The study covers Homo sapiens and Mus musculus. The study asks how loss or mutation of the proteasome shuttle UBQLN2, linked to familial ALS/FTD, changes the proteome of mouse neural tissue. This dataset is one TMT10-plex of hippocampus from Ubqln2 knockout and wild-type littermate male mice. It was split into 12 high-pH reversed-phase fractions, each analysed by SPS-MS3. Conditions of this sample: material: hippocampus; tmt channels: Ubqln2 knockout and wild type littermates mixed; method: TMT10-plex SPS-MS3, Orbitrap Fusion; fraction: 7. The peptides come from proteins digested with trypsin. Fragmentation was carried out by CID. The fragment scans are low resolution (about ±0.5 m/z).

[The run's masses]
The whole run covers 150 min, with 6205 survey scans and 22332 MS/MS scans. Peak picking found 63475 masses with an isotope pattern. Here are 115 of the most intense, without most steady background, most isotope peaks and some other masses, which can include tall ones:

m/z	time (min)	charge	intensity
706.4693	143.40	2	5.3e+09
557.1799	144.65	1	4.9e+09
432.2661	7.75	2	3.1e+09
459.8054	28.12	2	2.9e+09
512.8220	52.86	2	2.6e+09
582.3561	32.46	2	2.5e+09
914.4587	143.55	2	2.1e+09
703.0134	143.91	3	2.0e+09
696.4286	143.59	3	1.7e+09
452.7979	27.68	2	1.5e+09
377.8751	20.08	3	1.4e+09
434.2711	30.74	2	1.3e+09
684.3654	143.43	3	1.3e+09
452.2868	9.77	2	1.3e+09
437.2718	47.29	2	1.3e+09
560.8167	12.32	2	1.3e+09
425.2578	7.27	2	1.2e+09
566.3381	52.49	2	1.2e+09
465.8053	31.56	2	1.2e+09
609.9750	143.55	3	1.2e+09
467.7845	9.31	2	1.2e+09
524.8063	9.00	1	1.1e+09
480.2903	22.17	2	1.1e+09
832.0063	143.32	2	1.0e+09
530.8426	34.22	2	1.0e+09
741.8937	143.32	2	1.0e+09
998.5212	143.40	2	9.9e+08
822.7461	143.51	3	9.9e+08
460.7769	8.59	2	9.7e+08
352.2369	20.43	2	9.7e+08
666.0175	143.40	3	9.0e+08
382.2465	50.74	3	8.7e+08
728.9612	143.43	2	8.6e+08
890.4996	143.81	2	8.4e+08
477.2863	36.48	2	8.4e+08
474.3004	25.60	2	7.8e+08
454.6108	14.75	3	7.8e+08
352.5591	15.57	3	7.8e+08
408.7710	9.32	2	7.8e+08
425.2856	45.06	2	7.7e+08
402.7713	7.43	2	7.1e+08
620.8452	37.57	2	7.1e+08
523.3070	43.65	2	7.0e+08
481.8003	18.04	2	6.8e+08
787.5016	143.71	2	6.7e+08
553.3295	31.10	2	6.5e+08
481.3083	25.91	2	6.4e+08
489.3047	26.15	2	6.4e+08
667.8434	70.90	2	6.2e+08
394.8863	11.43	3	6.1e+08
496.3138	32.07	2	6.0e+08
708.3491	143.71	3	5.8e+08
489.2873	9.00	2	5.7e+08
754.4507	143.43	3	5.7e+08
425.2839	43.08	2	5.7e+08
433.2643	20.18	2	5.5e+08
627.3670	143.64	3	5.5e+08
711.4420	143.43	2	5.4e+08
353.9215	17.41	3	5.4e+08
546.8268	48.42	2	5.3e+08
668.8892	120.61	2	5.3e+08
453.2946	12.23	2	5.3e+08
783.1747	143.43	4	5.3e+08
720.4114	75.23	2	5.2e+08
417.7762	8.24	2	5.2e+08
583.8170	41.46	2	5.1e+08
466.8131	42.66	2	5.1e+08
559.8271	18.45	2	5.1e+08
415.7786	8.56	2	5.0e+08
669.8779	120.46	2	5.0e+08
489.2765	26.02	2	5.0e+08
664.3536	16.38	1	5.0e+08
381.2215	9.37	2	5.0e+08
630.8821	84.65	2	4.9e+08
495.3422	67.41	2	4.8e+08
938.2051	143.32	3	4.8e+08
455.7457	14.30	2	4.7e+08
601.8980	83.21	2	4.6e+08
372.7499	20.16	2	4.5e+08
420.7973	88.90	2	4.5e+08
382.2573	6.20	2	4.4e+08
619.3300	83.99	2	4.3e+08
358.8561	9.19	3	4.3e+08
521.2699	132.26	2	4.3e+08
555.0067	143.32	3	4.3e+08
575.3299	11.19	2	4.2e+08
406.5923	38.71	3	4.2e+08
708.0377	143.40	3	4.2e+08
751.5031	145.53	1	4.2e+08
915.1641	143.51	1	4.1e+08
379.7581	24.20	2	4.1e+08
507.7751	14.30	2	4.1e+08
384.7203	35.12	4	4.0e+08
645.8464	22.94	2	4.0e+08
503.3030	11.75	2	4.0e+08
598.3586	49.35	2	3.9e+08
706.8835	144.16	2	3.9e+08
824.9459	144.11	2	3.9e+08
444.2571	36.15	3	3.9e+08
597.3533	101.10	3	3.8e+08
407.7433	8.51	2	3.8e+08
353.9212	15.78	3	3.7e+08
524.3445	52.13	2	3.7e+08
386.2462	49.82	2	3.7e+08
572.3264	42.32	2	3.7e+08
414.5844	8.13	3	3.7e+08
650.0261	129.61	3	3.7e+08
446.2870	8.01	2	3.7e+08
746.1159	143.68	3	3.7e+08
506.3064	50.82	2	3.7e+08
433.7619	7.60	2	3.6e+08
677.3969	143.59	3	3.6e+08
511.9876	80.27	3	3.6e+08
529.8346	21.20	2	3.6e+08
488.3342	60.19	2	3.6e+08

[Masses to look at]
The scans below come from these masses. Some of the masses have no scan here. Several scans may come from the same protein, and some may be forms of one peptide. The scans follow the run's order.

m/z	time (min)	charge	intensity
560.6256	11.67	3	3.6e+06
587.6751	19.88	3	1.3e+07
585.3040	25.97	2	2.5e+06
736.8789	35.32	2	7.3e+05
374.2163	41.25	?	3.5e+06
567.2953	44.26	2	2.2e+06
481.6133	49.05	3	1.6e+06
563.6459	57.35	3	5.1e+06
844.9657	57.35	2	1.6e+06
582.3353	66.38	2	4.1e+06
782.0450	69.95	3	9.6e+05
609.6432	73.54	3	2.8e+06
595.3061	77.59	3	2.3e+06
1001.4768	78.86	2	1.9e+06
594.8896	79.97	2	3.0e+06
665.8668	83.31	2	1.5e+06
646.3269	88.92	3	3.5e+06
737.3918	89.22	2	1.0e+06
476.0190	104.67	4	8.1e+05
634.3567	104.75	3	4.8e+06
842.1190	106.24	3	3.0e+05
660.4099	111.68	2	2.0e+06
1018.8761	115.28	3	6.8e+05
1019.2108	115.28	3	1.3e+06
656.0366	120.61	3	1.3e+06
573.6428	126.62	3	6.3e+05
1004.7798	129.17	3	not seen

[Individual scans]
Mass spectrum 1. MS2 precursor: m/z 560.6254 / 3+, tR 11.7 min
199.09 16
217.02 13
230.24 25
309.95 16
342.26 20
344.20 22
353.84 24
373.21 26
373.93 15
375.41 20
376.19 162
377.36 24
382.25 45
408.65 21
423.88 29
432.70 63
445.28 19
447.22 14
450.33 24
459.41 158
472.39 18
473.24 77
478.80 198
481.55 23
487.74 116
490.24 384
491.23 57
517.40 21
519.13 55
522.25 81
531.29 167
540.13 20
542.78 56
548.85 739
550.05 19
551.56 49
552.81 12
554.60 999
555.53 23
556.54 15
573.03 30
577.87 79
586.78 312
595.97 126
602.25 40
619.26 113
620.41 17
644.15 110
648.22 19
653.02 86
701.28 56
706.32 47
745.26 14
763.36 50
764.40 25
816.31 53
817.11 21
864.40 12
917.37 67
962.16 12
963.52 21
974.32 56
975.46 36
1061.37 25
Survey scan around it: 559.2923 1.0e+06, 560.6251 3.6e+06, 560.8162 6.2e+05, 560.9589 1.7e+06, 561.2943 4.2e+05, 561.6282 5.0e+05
Assigned peaks: 376.19 (y1), 490.24 (y2), 619.26 (y3), 706.32 (y4), 763.36 (y5), 382.25 (y5²⁺), 864.40 (y6), 432.70 (y6²⁺), 344.20 (b1), 701.28 (b5), 816.31 (b6), 408.65 (b6²⁺), 917.37 (b7), 459.41 (b7²⁺), 974.32 (b8), 487.74 (b8²⁺), 1061.37 (b9), 531.29 (b9²⁺), 653.02 (b11²⁺), 473.24 (y2-NH3), 602.25 (y3-NH3), 478.80 (b8-H2O²⁺), 522.25 (b9-H2O²⁺), 586.78 (b10-H2O²⁺), 595.97 (b10²⁺ or y9-H2O²⁺), 644.15 (b11-H2O²⁺ or b11-NH3²⁺), 377.36 (y1 iso1), 491.23 (y2 iso1), 620.41 (y3 iso1), 764.40 (y5 iso1), 975.46 (b8 iso1)
Assignment: [TMT6plex]-NAGTQDTGSENK[TMT6plex]
Conf.: confident

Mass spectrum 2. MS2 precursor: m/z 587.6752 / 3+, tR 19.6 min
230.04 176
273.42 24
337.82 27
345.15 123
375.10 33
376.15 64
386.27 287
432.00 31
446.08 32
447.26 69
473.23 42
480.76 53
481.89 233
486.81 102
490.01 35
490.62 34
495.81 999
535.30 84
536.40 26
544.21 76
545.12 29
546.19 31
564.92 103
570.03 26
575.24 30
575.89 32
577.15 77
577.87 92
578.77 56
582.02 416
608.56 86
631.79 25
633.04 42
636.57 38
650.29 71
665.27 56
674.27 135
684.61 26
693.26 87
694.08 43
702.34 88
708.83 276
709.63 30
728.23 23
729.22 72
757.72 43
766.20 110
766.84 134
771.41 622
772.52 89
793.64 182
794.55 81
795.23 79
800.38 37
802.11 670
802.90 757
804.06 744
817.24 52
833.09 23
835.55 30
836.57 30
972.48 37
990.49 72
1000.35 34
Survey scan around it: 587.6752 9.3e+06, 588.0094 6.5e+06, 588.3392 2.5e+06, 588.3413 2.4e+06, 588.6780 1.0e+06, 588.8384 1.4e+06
Assigned peaks: 376.15 (y1), 674.27 (y4), 771.41 (y5), 386.27 (y5²⁺), 564.92 (y6²⁺), 608.56 (y7²⁺), 708.83 (y9²⁺), 345.15 (b1), 546.19 (b3), 990.49 (b5), 495.81 (b5²⁺), 693.26 (b9²⁺), 486.81 (b5-H2O²⁺), 535.30 (b6-H2O²⁺), 582.02 (parent-H2O³⁺), 772.52 (y5 iso1)
Assignment: [TMT6plex]-DSNSK[TMT6plex]PPSNK[TMT6plex]
Conf.: confident

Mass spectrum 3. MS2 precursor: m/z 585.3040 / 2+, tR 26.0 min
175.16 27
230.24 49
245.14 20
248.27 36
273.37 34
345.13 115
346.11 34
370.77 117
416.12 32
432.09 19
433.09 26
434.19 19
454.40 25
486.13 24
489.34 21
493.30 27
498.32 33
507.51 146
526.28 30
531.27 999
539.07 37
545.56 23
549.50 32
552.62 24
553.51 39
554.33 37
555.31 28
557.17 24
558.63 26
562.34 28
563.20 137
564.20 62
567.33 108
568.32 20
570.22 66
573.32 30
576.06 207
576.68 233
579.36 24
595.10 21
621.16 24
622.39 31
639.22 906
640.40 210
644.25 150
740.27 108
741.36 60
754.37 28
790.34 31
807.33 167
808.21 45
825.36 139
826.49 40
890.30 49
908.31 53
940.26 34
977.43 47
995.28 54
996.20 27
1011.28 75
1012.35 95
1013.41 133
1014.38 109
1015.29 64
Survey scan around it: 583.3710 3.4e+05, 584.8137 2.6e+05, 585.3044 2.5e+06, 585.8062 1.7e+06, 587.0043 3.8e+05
Assigned peaks: 175.16 (y1), 526.28 (y4), 639.22 (y5), 754.37 (y6), 825.36 (y7), 345.13 (b1), 416.12 (b2), 531.27 (b3), 644.25 (b4), 807.33 (b5), 908.31 (b6), 245.14 (y2-NH3), 621.16 (y5-H2O), 890.30 (b6-H2O), 977.43 (b7-H2O), 576.06 (parent-H2O²⁺), 640.40 (y5 iso1), 826.49 (y7 iso1)
Assignment: [TMT6plex]-DADLYTSR
Conf.: confident

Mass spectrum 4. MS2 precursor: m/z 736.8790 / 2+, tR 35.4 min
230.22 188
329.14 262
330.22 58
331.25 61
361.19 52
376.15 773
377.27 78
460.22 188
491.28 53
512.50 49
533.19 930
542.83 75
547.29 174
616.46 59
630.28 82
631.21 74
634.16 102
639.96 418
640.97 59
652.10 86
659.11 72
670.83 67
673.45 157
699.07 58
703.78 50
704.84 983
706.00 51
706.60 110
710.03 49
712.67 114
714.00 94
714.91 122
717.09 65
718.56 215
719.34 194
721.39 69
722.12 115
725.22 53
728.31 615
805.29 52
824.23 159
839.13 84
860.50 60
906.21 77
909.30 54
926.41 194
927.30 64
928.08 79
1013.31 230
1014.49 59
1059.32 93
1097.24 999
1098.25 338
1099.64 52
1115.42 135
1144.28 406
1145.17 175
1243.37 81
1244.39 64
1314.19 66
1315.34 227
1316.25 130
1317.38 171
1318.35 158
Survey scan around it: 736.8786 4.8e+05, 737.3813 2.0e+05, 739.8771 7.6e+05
Assigned peaks: 376.15 (y1), 491.28 (y2), 839.13 (y5), 926.41 (y6), 1013.31 (y7), 1144.28 (y8), 329.14 (b1), 460.22 (b2), 547.29 (b3), 1097.24 (b8), 909.30 (y6-NH3), 634.16 (b4 or y3-NH3), 377.27 (y1 iso1), 927.30 (y6 iso1), 1014.49 (y7 iso1), 1098.25 (b8 iso1), 1145.17 (y8 iso1)
Assignment: [TMT6plex]-VMSSTSC[Carbamidomethyl]DK[TMT6plex]
Conf.: confident

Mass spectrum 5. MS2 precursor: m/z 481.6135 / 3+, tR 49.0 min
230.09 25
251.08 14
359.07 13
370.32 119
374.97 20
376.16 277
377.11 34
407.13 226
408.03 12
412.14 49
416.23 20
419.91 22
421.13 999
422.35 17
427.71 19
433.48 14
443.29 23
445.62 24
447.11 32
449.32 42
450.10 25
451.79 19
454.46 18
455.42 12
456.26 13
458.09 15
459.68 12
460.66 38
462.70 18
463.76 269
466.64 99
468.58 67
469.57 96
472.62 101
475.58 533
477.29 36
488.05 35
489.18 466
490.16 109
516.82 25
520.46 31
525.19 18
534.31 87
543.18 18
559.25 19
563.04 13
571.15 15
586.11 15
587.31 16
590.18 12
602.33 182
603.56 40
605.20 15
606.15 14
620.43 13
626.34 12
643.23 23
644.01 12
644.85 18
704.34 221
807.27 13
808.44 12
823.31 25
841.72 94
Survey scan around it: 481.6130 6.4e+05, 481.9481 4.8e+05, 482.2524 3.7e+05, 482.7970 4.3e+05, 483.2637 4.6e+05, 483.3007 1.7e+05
Assigned peaks: 376.16 (y1), 489.18 (y2), 602.33 (y3), 370.32 (y4²⁺), 488.05 (b2), 704.34 (b4), 421.13 (b5²⁺), 534.31 (b7²⁺), 823.31 (b5-H2O), 412.14 (b5-H2O²⁺), 475.58 (parent-H2O³⁺), 377.11 (y1 iso1), 490.16 (y2 iso1)
Assignment: [TMT6plex]-EETDHLIK[TMT6plex]
Conf.: confident

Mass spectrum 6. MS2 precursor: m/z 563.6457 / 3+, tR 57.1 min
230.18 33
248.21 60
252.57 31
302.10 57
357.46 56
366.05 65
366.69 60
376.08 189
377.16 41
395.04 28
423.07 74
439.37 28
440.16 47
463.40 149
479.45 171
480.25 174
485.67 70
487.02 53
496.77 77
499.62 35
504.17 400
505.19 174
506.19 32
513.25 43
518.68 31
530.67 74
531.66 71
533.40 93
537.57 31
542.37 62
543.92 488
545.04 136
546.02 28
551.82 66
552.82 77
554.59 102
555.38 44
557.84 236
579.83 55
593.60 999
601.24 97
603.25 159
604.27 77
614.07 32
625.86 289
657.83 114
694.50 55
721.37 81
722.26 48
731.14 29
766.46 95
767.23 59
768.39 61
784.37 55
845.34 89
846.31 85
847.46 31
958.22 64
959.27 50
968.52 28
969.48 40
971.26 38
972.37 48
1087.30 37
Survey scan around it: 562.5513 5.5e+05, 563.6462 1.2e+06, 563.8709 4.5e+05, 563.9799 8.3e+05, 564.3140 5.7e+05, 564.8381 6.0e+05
Assigned peaks: 376.08 (y1), 504.17 (y2), 603.25 (y3), 972.37 (y7), 845.34 (b6), 958.22 (b7), 479.45 (b7²⁺), 543.92 (b8²⁺), 593.60 (b9²⁺), 557.84 (parent-H2O³⁺), 377.16 (y1 iso1), 505.19 (y2 iso1), 604.27 (y3 iso1), 959.27 (b7 iso1)
Assignment: [TMT6plex]-EQDDGALQVQK[TMT6plex]
Conf.: confident

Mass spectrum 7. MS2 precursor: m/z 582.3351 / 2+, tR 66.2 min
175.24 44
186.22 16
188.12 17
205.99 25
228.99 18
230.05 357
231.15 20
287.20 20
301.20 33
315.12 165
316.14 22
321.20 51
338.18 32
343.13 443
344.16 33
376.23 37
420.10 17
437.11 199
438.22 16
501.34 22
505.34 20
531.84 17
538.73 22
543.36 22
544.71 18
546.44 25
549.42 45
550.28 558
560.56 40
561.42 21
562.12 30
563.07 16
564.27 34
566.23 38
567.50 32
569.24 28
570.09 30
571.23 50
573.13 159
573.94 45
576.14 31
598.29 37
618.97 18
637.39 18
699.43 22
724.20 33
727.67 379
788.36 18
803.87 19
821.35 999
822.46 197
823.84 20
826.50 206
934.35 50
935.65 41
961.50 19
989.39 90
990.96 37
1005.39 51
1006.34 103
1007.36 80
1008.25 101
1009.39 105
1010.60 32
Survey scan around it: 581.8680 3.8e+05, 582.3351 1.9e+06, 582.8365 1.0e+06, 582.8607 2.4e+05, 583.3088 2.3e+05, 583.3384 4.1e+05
Assigned peaks: 175.24 (y1), 338.18 (y2), 437.11 (y3), 566.23 (y4), 724.20 (y6), 821.35 (y7), 343.13 (b1), 598.29 (b4), 826.50 (b6), 989.39 (b7), 321.20 (y2-NH3), 315.12 (a1), 699.43 (a5), 573.13 (parent-H2O²⁺), 438.22 (y3 iso1), 822.46 (y7 iso1)
Assignment: [TMT6plex]-LPSAEVYR
Conf.: confident

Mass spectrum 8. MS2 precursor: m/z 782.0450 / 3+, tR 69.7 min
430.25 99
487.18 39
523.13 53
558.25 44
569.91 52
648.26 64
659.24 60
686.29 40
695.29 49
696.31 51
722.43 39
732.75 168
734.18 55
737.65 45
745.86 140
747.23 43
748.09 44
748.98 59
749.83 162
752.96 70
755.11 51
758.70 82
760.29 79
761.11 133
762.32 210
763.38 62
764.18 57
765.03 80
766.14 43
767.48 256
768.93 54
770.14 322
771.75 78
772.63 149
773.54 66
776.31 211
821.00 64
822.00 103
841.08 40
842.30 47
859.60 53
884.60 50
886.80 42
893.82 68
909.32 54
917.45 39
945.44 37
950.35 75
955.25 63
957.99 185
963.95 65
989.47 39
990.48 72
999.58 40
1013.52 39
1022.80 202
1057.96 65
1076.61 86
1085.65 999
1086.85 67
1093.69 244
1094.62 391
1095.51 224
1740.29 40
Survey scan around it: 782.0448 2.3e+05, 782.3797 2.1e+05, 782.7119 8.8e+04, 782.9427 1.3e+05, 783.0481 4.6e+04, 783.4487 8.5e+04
Assigned peaks: 686.29 (y14²⁺), 893.82 (y18²⁺), 957.99 (y20²⁺), 1022.80 (y21²⁺), 430.25 (b2), 487.18 (b3), 558.25 (b4), 659.24 (b5), 772.63 (b6), 859.60 (b7), 762.32 (b14²⁺), 963.95 (b18²⁺), 999.58 (b19²⁺), 1085.65 (b21²⁺), 990.48 (b19-H2O²⁺), 1076.61 (b21-H2O²⁺), 776.31 (parent-H2O³⁺), 773.54 (b6 iso1)
Assignment: [TMT6plex]-AEGATLSNATGAVESTSQAGDR, carrying a sodium ion in place of a proton (+21.982 Da) at an undetermined site
Conf.: tentative

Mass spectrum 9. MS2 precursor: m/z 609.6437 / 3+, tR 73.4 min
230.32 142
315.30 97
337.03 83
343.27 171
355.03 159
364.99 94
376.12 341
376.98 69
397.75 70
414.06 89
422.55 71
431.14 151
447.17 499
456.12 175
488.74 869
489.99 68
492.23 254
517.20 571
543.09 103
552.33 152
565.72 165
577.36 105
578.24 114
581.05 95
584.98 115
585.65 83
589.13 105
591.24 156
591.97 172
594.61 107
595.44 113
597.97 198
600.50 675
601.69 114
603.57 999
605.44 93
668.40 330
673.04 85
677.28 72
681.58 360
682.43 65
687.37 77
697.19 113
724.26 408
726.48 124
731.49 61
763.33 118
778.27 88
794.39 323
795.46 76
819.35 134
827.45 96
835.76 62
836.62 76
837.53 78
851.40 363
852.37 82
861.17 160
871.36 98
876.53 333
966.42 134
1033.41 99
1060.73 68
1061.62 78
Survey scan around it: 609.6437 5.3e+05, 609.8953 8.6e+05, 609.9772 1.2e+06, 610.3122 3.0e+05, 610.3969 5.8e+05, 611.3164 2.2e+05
Assigned peaks: 376.12 (y1), 447.17 (y2), 697.19 (y4), 794.39 (y5), 397.75 (y5²⁺), 851.40 (y6), 966.42 (y7), 552.33 (y8²⁺), 668.40 (y10²⁺), 492.23 (b2), 724.26 (b4), 861.17 (b5), 431.14 (b5²⁺), 488.74 (b6²⁺), 1033.41 (b7), 517.20 (b7²⁺), 565.72 (b8²⁺), 726.48 (b11²⁺), 603.57 (parent-H2O³⁺), 795.46 (y5 iso1), 852.37 (y6 iso1)
Assignment: [TMT6plex]-FDTMHDGPSYAK[TMT6plex]
Conf.: confident

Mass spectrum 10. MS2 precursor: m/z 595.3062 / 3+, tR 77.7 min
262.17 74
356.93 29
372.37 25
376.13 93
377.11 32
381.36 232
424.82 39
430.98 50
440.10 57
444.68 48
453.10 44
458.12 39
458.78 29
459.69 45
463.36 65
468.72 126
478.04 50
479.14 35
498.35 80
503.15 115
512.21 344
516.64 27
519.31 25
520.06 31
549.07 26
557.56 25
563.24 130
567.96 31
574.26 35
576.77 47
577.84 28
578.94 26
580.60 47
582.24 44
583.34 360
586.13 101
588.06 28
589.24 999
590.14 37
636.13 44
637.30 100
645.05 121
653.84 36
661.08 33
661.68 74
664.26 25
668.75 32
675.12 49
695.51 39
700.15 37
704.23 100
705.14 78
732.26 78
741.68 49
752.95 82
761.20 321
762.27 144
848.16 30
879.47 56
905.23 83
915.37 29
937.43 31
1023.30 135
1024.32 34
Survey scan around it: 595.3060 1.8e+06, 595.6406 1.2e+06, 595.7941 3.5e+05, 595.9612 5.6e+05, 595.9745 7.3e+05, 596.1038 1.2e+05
Assigned peaks: 478.04 (y4), 664.26 (y6), 761.20 (y7), 381.36 (y7²⁺), 848.16 (y8), 905.23 (y9), 453.10 (y9²⁺), 588.06 (b4), 732.26 (b6), 879.47 (b7), 468.72 (b8²⁺), 1023.30 (b9), 512.21 (b9²⁺), 752.95 (b14-H2O²⁺), 503.15 (a3 or b9-H2O²⁺), 704.23 (b13²⁺ or a6), 589.24 (parent-H2O³⁺), 762.27 (y7 iso1), 1024.32 (b9 iso1)
Assignment: [TMT6plex]-TSLGSGFGSPSVTDSR
Conf.: confident

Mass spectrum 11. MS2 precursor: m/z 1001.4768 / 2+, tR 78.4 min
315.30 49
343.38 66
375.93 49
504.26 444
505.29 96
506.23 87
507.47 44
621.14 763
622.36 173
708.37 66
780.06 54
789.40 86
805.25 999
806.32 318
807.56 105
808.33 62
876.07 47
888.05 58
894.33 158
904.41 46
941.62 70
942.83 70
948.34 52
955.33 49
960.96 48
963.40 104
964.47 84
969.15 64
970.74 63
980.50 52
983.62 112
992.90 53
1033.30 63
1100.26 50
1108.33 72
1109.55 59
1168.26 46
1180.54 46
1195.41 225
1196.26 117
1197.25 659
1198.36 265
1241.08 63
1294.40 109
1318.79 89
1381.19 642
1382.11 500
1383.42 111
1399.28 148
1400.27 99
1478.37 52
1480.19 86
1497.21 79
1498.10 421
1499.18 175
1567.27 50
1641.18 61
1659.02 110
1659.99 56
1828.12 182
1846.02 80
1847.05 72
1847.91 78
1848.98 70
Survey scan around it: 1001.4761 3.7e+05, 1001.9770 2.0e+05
Assigned peaks: 504.26 (y4), 805.25 (y7), 1108.33 (y10), 1195.41 (y11), 1294.40 (y12), 1381.19 (y13), 621.14 (b3), 708.37 (b4), 894.33 (b6), 1197.25 (b9), 1383.42 (b11), 1478.37 (y14-H2O), 789.40 (b5-H2O), 963.40 (b7-H2O), 315.30 (a1), 505.29 (y4 iso1), 806.32 (y7 iso1), 1196.26 (y11 iso1), 1198.36 (b9 iso1), 1382.11 (y13 iso1)
Assignment: [TMT6plex]-LYDSVSSTDGEDSLER
Conf.: confident

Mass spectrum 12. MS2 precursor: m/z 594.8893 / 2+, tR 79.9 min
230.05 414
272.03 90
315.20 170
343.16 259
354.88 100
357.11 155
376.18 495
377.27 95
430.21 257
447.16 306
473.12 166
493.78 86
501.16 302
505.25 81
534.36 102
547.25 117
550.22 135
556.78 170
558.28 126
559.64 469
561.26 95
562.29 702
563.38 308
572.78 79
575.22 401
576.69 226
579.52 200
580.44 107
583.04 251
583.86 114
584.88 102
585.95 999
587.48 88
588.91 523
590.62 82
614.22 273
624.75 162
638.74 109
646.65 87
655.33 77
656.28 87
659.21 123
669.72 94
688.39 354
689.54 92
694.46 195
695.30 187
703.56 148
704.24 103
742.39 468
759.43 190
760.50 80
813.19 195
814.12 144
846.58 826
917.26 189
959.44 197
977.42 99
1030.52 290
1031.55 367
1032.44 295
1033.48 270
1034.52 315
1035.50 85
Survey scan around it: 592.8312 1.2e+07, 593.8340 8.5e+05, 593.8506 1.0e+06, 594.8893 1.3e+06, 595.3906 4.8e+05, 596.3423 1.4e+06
Assigned peaks: 376.18 (y1), 447.16 (y2), 575.22 (y3), 688.39 (y4), 759.43 (y5), 846.58 (y6), 343.16 (b1), 430.21 (b2), 501.16 (b3), 742.39 (b5), 558.28 (y3-NH3), 315.20 (a1), 585.95 (parent-H2O²⁺), 377.27 (y1 iso1), 689.54 (y4 iso1), 760.50 (y5 iso1)
Assignment: [TMT6plex]-LSALQAK[TMT6plex]
Conf.: confident

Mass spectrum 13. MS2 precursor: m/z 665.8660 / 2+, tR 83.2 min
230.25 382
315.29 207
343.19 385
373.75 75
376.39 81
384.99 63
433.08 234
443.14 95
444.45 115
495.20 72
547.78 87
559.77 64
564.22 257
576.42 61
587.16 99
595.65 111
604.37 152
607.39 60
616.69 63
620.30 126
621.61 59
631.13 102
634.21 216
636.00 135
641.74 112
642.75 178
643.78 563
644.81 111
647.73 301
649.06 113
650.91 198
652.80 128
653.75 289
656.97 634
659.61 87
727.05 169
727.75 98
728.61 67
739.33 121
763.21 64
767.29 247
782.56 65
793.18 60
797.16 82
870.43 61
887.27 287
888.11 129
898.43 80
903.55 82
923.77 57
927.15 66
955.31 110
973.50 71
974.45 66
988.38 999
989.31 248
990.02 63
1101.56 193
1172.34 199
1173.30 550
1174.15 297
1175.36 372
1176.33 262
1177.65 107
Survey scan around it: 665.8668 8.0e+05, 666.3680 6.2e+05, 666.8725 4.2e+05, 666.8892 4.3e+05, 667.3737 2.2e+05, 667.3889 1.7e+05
Assigned peaks: 433.08 (y2), 564.22 (y3), 887.27 (y5), 988.38 (y6), 495.20 (y6²⁺), 343.19 (b1), 604.37 (b3), 767.29 (b4), 898.43 (b5), 955.31 (b6), 315.29 (a1), 739.33 (a4), 656.97 (parent-H2O²⁺), 888.11 (y5 iso1), 989.31 (y6 iso1)
Assignment: [TMT6plex]-ITC[Carbamidomethyl]YMGK[TMT6plex]
Conf.: confident

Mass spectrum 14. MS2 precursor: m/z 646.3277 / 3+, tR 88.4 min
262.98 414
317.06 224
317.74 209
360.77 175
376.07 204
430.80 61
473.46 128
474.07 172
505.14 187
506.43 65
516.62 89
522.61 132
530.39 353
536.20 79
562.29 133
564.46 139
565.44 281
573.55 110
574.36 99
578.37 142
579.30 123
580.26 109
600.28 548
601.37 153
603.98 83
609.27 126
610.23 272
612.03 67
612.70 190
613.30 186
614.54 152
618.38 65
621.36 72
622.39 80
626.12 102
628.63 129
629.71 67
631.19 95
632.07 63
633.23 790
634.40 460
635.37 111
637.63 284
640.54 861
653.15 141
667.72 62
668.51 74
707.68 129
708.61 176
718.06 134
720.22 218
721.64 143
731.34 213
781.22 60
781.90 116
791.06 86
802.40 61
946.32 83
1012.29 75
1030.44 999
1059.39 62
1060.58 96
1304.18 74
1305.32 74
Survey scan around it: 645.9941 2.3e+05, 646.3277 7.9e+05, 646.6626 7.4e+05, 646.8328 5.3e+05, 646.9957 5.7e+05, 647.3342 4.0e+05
Assigned peaks: 376.07 (y1), 536.20 (y2), 633.23 (y3), 317.06 (y3²⁺), 720.22 (y4), 360.77 (y4²⁺), 791.06 (y5), 946.32 (b6), 474.07 (b6²⁺), 1059.39 (b7), 530.39 (b7²⁺), 573.55 (b8²⁺), 609.27 (b9²⁺), 430.80 (y6-H2O²⁺), 600.28 (b9-H2O²⁺), 653.15 (b10²⁺ or b4-NH3), 640.54 (parent-H2O³⁺)
Assignment: [TMT6plex]-HGMDEFISASPC[Carbamidomethyl]K[TMT6plex]
Conf.: confident

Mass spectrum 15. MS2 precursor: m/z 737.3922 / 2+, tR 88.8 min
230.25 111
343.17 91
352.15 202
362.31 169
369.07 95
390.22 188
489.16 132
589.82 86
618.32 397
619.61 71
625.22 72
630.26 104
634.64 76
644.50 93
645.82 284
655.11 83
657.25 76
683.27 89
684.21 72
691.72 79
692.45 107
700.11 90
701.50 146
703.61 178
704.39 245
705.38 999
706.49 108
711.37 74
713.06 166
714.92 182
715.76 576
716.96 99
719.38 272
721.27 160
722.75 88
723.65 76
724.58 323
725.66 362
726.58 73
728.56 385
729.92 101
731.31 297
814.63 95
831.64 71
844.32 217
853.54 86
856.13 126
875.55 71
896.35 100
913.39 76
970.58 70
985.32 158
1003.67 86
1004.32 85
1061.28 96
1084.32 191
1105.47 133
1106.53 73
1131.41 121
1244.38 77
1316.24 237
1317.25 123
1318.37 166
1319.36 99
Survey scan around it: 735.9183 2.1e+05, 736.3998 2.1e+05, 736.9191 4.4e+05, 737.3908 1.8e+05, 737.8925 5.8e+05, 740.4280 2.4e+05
Assigned peaks: 369.07 (y3), 630.26 (y5), 985.32 (y8), 1084.32 (y9), 390.22 (b1), 489.16 (b2), 618.32 (b3), 731.31 (b4), 844.32 (b5), 1004.32 (b6), 1105.47 (b7), 352.15 (y3-NH3), 362.31 (a1), 728.56 (parent-H2O²⁺), 1106.53 (b7 iso1)
Assignment: [TMT6plex]-C[Carbamidomethyl]VEILC[Carbamidomethyl]TPPR
Conf.: confident

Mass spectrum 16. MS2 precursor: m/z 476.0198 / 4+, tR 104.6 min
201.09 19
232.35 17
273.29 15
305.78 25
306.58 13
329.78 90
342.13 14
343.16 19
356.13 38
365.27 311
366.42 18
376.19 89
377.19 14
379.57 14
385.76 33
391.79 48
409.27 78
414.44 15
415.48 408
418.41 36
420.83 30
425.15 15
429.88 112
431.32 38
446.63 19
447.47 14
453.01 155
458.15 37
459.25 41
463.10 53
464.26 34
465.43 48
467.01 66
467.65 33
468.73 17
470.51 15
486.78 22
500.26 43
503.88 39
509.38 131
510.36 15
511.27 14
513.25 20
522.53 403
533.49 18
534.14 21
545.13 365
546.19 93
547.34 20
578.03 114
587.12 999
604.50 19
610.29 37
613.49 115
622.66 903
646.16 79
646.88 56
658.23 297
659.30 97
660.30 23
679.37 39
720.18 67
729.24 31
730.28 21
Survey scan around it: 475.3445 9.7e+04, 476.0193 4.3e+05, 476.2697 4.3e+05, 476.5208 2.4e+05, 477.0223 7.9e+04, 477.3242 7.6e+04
Assigned peaks: 376.19 (y1), 463.10 (y2), 610.29 (y3), 486.78 (y6²⁺), 522.53 (y7²⁺), 587.12 (y8²⁺), 622.66 (y9²⁺), 415.48 (y9³⁺), 453.01 (y10³⁺), 545.13 (b3), 658.23 (b4), 329.78 (b4²⁺), 729.24 (b5), 365.27 (b5²⁺), 429.88 (b6²⁺), 646.16 (b10²⁺), 578.03 (y8-H2O²⁺ or y8-NH3²⁺), 613.49 (y9-H2O²⁺ or y9-NH3²⁺), 377.19 (y1 iso1), 546.19 (b3 iso1), 659.30 (b4 iso1)
Assignment: [TMT6plex]-SLDIAEAHPQFSK[TMT6plex]
Conf.: confident

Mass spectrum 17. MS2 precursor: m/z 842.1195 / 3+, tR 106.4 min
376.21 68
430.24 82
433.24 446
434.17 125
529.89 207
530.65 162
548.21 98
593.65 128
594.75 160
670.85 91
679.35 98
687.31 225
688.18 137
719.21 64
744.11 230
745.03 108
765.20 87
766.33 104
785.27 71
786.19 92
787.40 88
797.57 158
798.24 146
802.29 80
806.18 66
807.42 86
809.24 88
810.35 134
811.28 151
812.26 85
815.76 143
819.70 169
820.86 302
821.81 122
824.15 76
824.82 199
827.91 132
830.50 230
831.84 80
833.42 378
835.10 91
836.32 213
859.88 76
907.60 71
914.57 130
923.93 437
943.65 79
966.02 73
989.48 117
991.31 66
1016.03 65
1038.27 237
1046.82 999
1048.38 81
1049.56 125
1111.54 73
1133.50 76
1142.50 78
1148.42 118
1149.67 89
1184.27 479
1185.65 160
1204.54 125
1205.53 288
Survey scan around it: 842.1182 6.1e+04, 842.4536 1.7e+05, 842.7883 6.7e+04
Assigned peaks: 376.21 (y1), 433.24 (y2), 548.21 (y3), 679.35 (y4), 1048.38 (y15²⁺), 430.24 (b2), 943.65 (b5), 529.89 (b6²⁺), 687.31 (b9²⁺), 744.11 (b10²⁺), 923.93 (b13²⁺), 1046.82 (b15²⁺), 1133.50 (y8-H2O), 914.57 (b13-H2O²⁺), 989.48 (b14²⁺ or y14-H2O²⁺), 836.32 (parent-H2O³⁺), 434.17 (y2 iso1)
Assignment: [TMT6plex]-AEVGK[TMT6plex]DESVITEEMN[Deamidated]GK[TMT6plex]
Conf.: fairly confident

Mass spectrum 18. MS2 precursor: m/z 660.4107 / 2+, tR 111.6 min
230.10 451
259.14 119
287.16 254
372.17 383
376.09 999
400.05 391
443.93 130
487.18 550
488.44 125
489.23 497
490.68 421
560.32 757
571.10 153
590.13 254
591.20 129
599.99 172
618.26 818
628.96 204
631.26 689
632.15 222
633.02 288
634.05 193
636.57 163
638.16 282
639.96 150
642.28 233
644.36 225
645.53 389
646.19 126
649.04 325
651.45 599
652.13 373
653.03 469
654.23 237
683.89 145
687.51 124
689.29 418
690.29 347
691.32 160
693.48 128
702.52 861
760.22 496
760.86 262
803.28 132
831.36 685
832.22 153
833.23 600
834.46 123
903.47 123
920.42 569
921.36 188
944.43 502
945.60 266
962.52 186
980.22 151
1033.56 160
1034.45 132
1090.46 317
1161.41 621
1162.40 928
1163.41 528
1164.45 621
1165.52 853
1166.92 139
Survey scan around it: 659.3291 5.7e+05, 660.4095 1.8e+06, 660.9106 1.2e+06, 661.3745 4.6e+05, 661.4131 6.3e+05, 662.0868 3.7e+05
Assigned peaks: 376.09 (y1), 489.23 (y2), 560.32 (y3), 631.26 (y4), 702.52 (y5), 833.23 (y6), 920.42 (y7), 1033.56 (y8), 287.16 (b1), 400.05 (b2), 487.18 (b3), 618.26 (b4), 689.29 (b5), 760.22 (b6), 831.36 (b7), 944.43 (b8), 259.14 (a1), 372.17 (a2), 651.45 (parent-H2O²⁺), 632.15 (y4 iso1), 832.22 (b7 iso1), 921.36 (y7 iso1), 945.60 (b8 iso1), 1034.45 (y8 iso1)
Assignment: [TMT6plex]-GLSMAAALK[TMT6plex]
Conf.: confident

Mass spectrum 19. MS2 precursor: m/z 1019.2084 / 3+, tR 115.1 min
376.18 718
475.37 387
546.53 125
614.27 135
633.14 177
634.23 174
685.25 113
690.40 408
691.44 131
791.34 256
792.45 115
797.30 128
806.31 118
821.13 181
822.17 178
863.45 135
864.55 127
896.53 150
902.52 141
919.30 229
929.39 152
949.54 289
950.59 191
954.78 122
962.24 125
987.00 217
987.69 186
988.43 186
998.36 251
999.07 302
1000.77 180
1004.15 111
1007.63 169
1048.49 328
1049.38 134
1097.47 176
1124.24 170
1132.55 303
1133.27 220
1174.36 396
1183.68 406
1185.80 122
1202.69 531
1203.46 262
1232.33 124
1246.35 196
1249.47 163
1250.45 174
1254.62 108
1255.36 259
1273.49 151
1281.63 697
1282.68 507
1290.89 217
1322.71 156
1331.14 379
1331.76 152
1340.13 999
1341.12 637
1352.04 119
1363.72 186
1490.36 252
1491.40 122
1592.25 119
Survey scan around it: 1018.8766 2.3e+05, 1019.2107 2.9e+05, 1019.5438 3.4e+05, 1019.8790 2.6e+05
Assigned peaks: 376.18 (y1), 475.37 (y2), 546.53 (y3), 633.14 (y4), 690.40 (y5), 791.34 (y6), 919.30 (y8), 1048.49 (y9), 1254.62 (y23²⁺), 1250.45 (b10), 1363.72 (b11), 797.30 (b13²⁺), 954.78 (b16²⁺), 1097.47 (b19²⁺), 1133.27 (b20²⁺), 1183.68 (b21²⁺), 1124.24 (b20-H2O²⁺), 1174.36 (b21-H2O²⁺), 1331.76 (b25-H2O²⁺), 902.52 (b15-H2O²⁺ or y8-NH3), 691.44 (y5 iso1), 792.45 (y6 iso1), 1049.38 (y9 iso1)
Assignment: [TMT6plex]-N[Deamidated]GFSSVQATQLQTTQSVEGATGSAVK[TMT6plex]
Conf.: tentative
Runners-up: [TMT6plex]-NGFSSVQATQLQTTQSVEGATGSAVK[TMT6plex] isolated at M+1 - doubtful; [TMT6plex]-NGFSSVQATQ[Deamidated]LQTTQSVEGATGSAVK[TMT6plex] - doubtful

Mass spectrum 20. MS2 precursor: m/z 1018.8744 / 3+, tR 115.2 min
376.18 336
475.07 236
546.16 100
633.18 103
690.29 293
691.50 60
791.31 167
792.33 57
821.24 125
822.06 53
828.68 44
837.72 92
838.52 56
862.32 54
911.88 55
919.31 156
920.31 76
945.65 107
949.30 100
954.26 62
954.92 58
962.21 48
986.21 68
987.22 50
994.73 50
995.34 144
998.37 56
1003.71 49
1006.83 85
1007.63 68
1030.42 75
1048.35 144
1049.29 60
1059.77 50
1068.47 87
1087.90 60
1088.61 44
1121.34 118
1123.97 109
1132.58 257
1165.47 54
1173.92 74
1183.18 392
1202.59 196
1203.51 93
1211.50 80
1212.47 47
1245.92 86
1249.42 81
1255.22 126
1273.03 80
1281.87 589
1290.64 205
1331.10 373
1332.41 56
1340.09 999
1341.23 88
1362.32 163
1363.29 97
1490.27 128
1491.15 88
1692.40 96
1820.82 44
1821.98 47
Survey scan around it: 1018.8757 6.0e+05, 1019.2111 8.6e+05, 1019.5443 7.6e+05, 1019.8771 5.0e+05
Assigned peaks: 376.18 (y1), 475.07 (y2), 546.16 (y3), 633.18 (y4), 690.29 (y5), 791.31 (y6), 862.32 (y7), 919.31 (y8), 1048.35 (y9), 821.24 (b6), 949.30 (b7), 1121.34 (b9), 1249.42 (b10), 1820.82 (b15), 954.26 (b16²⁺), 1003.71 (b17²⁺), 1068.47 (b18²⁺), 1132.58 (b20²⁺), 1183.18 (b21²⁺), 1211.50 (b22²⁺), 1255.22 (b23²⁺), 1290.64 (b24²⁺), 1340.09 (b25²⁺), 1030.42 (y9-H2O), 994.73 (b17-H2O²⁺), 1087.90 (b19-H2O²⁺), 1173.92 (b21-H2O²⁺), 1202.59 (b22-H2O²⁺), 1245.92 (b23-H2O²⁺), 1331.10 (b25-H2O²⁺), 837.72 (b14-H2O²⁺ or y15-H2O²⁺), 1281.87 (b24-H2O²⁺ or b24-NH3²⁺), 792.33 (y6 iso1), 822.06 (b6 iso1), 920.31 (y8 iso1), 1049.29 (y9 iso1), 1821.98 (b15 iso1)
Assignment: [TMT6plex]-NGFSSVQATQLQTTQSVEGATGSAVK[TMT6plex]
Conf.: confident

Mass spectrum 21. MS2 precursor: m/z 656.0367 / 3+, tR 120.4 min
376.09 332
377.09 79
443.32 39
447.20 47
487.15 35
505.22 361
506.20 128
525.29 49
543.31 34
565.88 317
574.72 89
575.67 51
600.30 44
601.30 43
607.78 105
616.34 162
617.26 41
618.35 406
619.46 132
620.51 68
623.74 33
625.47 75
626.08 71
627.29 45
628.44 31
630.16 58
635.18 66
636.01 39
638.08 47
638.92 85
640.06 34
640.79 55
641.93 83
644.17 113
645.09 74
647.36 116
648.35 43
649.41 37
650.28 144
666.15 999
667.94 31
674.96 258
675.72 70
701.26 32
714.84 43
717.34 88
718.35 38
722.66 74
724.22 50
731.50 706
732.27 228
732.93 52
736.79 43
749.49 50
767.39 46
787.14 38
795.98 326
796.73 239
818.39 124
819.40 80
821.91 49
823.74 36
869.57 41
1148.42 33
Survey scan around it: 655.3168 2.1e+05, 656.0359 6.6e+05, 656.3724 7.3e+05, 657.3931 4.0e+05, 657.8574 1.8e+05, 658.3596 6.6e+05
Assigned peaks: 376.09 (y1), 505.22 (y2), 618.35 (y3), 717.34 (y4), 818.39 (y5), 525.29 (b9²⁺), 1148.42 (b10), 574.72 (b10²⁺), 674.96 (b12²⁺), 731.50 (b13²⁺), 795.98 (b14²⁺), 600.30 (y3-H2O), 565.88 (b10-H2O²⁺), 616.34 (b4 or b11-H2O²⁺), 650.28 (parent-H2O³⁺), 377.09 (y1 iso1), 506.20 (y2 iso1), 619.46 (y3 iso1), 718.35 (y4 iso1), 819.40 (y5 iso1)
Assignment: [TMT6plex]-TAVDMSGGTVTVLEK[TMT6plex]
Conf.: confident

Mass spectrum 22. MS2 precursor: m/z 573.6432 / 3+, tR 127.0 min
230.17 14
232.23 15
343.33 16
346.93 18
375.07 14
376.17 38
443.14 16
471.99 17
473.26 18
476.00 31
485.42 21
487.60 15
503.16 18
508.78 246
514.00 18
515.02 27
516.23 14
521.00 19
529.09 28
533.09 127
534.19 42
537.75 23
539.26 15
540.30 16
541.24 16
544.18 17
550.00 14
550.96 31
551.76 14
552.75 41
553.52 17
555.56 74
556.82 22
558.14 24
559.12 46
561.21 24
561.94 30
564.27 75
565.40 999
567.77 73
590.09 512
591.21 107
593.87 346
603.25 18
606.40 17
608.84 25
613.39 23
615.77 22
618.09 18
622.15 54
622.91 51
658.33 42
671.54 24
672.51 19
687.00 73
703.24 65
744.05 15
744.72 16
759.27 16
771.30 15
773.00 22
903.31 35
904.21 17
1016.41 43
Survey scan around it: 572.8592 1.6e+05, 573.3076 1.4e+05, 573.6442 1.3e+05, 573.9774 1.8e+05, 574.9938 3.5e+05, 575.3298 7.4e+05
Assigned peaks: 476.00 (y4), 533.09 (y5), 590.09 (y6), 703.24 (y7), 559.12 (b3), 658.33 (b4), 903.31 (b7), 1016.41 (b8), 508.78 (b8²⁺), 565.40 (b9²⁺), 593.87 (b10²⁺), 622.15 (b11²⁺), 773.00 (b14²⁺), 515.02 (y5-H2O), 534.19 (y5 iso1), 591.21 (y6 iso1), 904.21 (b7 iso1)
Assignment: [TMT6plex]-ITDVTSGLLGGEDGR
Conf.: confident

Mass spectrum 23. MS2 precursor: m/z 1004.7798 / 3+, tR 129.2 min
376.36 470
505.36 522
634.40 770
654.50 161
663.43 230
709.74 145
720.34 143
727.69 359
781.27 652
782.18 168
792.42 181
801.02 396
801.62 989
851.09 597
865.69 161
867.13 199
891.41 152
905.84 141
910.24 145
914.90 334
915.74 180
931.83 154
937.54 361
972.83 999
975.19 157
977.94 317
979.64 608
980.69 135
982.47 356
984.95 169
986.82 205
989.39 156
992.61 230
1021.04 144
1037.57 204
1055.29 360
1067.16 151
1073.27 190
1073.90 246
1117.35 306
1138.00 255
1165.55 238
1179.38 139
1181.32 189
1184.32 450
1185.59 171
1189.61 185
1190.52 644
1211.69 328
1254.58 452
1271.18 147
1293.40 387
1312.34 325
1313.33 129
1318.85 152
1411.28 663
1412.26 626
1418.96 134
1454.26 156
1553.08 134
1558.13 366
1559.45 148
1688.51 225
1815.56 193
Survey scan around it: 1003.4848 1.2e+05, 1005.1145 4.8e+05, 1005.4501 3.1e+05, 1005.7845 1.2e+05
Assigned peaks: 376.36 (y1), 505.36 (y2), 634.40 (y3), 781.27 (y4), 1037.57 (y6), 663.43 (y8²⁺), 727.69 (y9²⁺), 851.09 (y11²⁺), 914.90 (y12²⁺), 979.64 (y13²⁺), 1073.90 (y15²⁺), 1138.00 (y16²⁺), 1211.69 (y17²⁺), 1293.40 (y18²⁺), 867.13 (b7), 1055.29 (b9), 1184.32 (b10), 1312.34 (b11), 1411.28 (b12), 1815.56 (b15), 1254.58 (b20²⁺), 1318.85 (b21²⁺), 891.41 (y5-H2O), 1179.38 (y7-H2O), 905.84 (y12-H2O²⁺), 782.18 (y4 iso1), 1313.33 (b11 iso1), 1412.26 (b12 iso1)
Assignment: TTPQYM[Oxidation]EGMEQVFEQC[Carbamidomethyl]QQFEEK[TMT6plex]
Conf.: fairly confident

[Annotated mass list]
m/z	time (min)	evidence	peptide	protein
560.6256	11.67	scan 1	[TMT6plex]-NAGTQDTGSENK[TMT6plex]	Frmpd4
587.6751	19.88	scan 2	[TMT6plex]-DSNSK[TMT6plex]PPSNK[TMT6plex]	Ppp1r9a
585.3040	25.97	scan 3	[TMT6plex]-DADLYTSR	Bdnf
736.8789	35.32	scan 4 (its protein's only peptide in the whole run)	[TMT6plex]-VMSSTSC[Carbamidomethyl]DK[TMT6plex]	Nol8 (rests on one peptide)
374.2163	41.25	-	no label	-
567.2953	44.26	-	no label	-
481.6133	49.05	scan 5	[TMT6plex]-EETDHLIK[TMT6plex]	Mtmr12
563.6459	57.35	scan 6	[TMT6plex]-EQDDGALQVQK[TMT6plex]	Mtmr12
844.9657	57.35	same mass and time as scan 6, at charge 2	[TMT6plex]-EQDDGALQVQK[TMT6plex]	Mtmr12
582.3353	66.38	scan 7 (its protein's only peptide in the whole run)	[TMT6plex]-LPSAEVYR	Sos1 (rests on one peptide)
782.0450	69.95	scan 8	[TMT6plex]-AEGATLSNATGAVESTSQAGDR with a sodium ion in place of a proton (+21.982 Da); the site is not settled (only a guess)	Pacsin1, if the peptide is right
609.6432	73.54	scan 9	[TMT6plex]-FDTMHDGPSYAK[TMT6plex]	Ppp1r9a
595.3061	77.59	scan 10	[TMT6plex]-TSLGSGFGSPSVTDSR	Pkp4
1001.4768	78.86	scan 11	[TMT6plex]-LYDSVSSTDGEDSLER	Ppp1r9a
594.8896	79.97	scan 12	[TMT6plex]-LSALQAK[TMT6plex]	Frmpd4
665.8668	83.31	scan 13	[TMT6plex]-ITC[Carbamidomethyl]YMGK[TMT6plex]	Cfh
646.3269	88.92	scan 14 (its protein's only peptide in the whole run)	[TMT6plex]-HGMDEFISASPC[Carbamidomethyl]K[TMT6plex]	Cadps2 (rests on one peptide)
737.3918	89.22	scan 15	[TMT6plex]-C[Carbamidomethyl]VEILC[Carbamidomethyl]TPPR	Cfh
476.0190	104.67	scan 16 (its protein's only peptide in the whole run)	[TMT6plex]-SLDIAEAHPQFSK[TMT6plex]	Brsk2 (rests on one peptide)
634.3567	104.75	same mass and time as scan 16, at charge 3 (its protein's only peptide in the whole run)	[TMT6plex]-SLDIAEAHPQFSK[TMT6plex]	Brsk2 (rests on one peptide)
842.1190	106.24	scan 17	[TMT6plex]-AEVGK[TMT6plex]DESVITEEMN[Deamidated]GK[TMT6plex]	Epb41l2
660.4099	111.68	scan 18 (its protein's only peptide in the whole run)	[TMT6plex]-GLSMAAALK[TMT6plex]	Dennd1a (rests on one peptide)
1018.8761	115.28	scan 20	[TMT6plex]-NGFSSVQATQLQTTQSVEGATGSAVK[TMT6plex]	Ubap2l
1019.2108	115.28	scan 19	[TMT6plex]-N[Deamidated]GFSSVQATQLQTTQSVEGATGSAVK[TMT6plex] (modification uncertain)	Ubap2l
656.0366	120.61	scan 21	[TMT6plex]-TAVDMSGGTVTVLEK[TMT6plex]	Bdnf
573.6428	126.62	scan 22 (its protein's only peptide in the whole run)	[TMT6plex]-ITDVTSGLLGGEDGR	Gpld1 (rests on one peptide)
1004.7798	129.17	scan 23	TTPQYM[Oxidation]EGMEQVFEQC[Carbamidomethyl]QQFEEK[TMT6plex]	Pacsin1

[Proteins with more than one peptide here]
- Scans 1 and 12: 2 peptides of FERM and PDZ domain-containing protein 4 (Frmpd4, A2AFR3). These scans cover residues 400-406 and 530-541 of its 1320 residues.
- Scans 2, 9 and 11: 3 peptides of Neurabin-1 (Ppp1r9a, H3BJD6). These scans cover residues 127-138, 254-263 and 904-919 of its 1292 residues.
- Scans 3 and 21: 2 peptides of Neurotrophic factor BDNF precursor form (Bdnf, P21237). These scans cover residues 88-95 and 157-171 of its 249 residues.
- Scans 5 and 6: 2 peptides of Myotubularin-related protein 12 (Mtmr12, Q80TA6). These scans cover residues 284-294 and 581-588 of its 747 residues.
- Scans 13 and 15: 2 peptides of Complement factor H (Cfh, P06909). These scans cover residues 205-214 and 918-924 of its 1234 residues.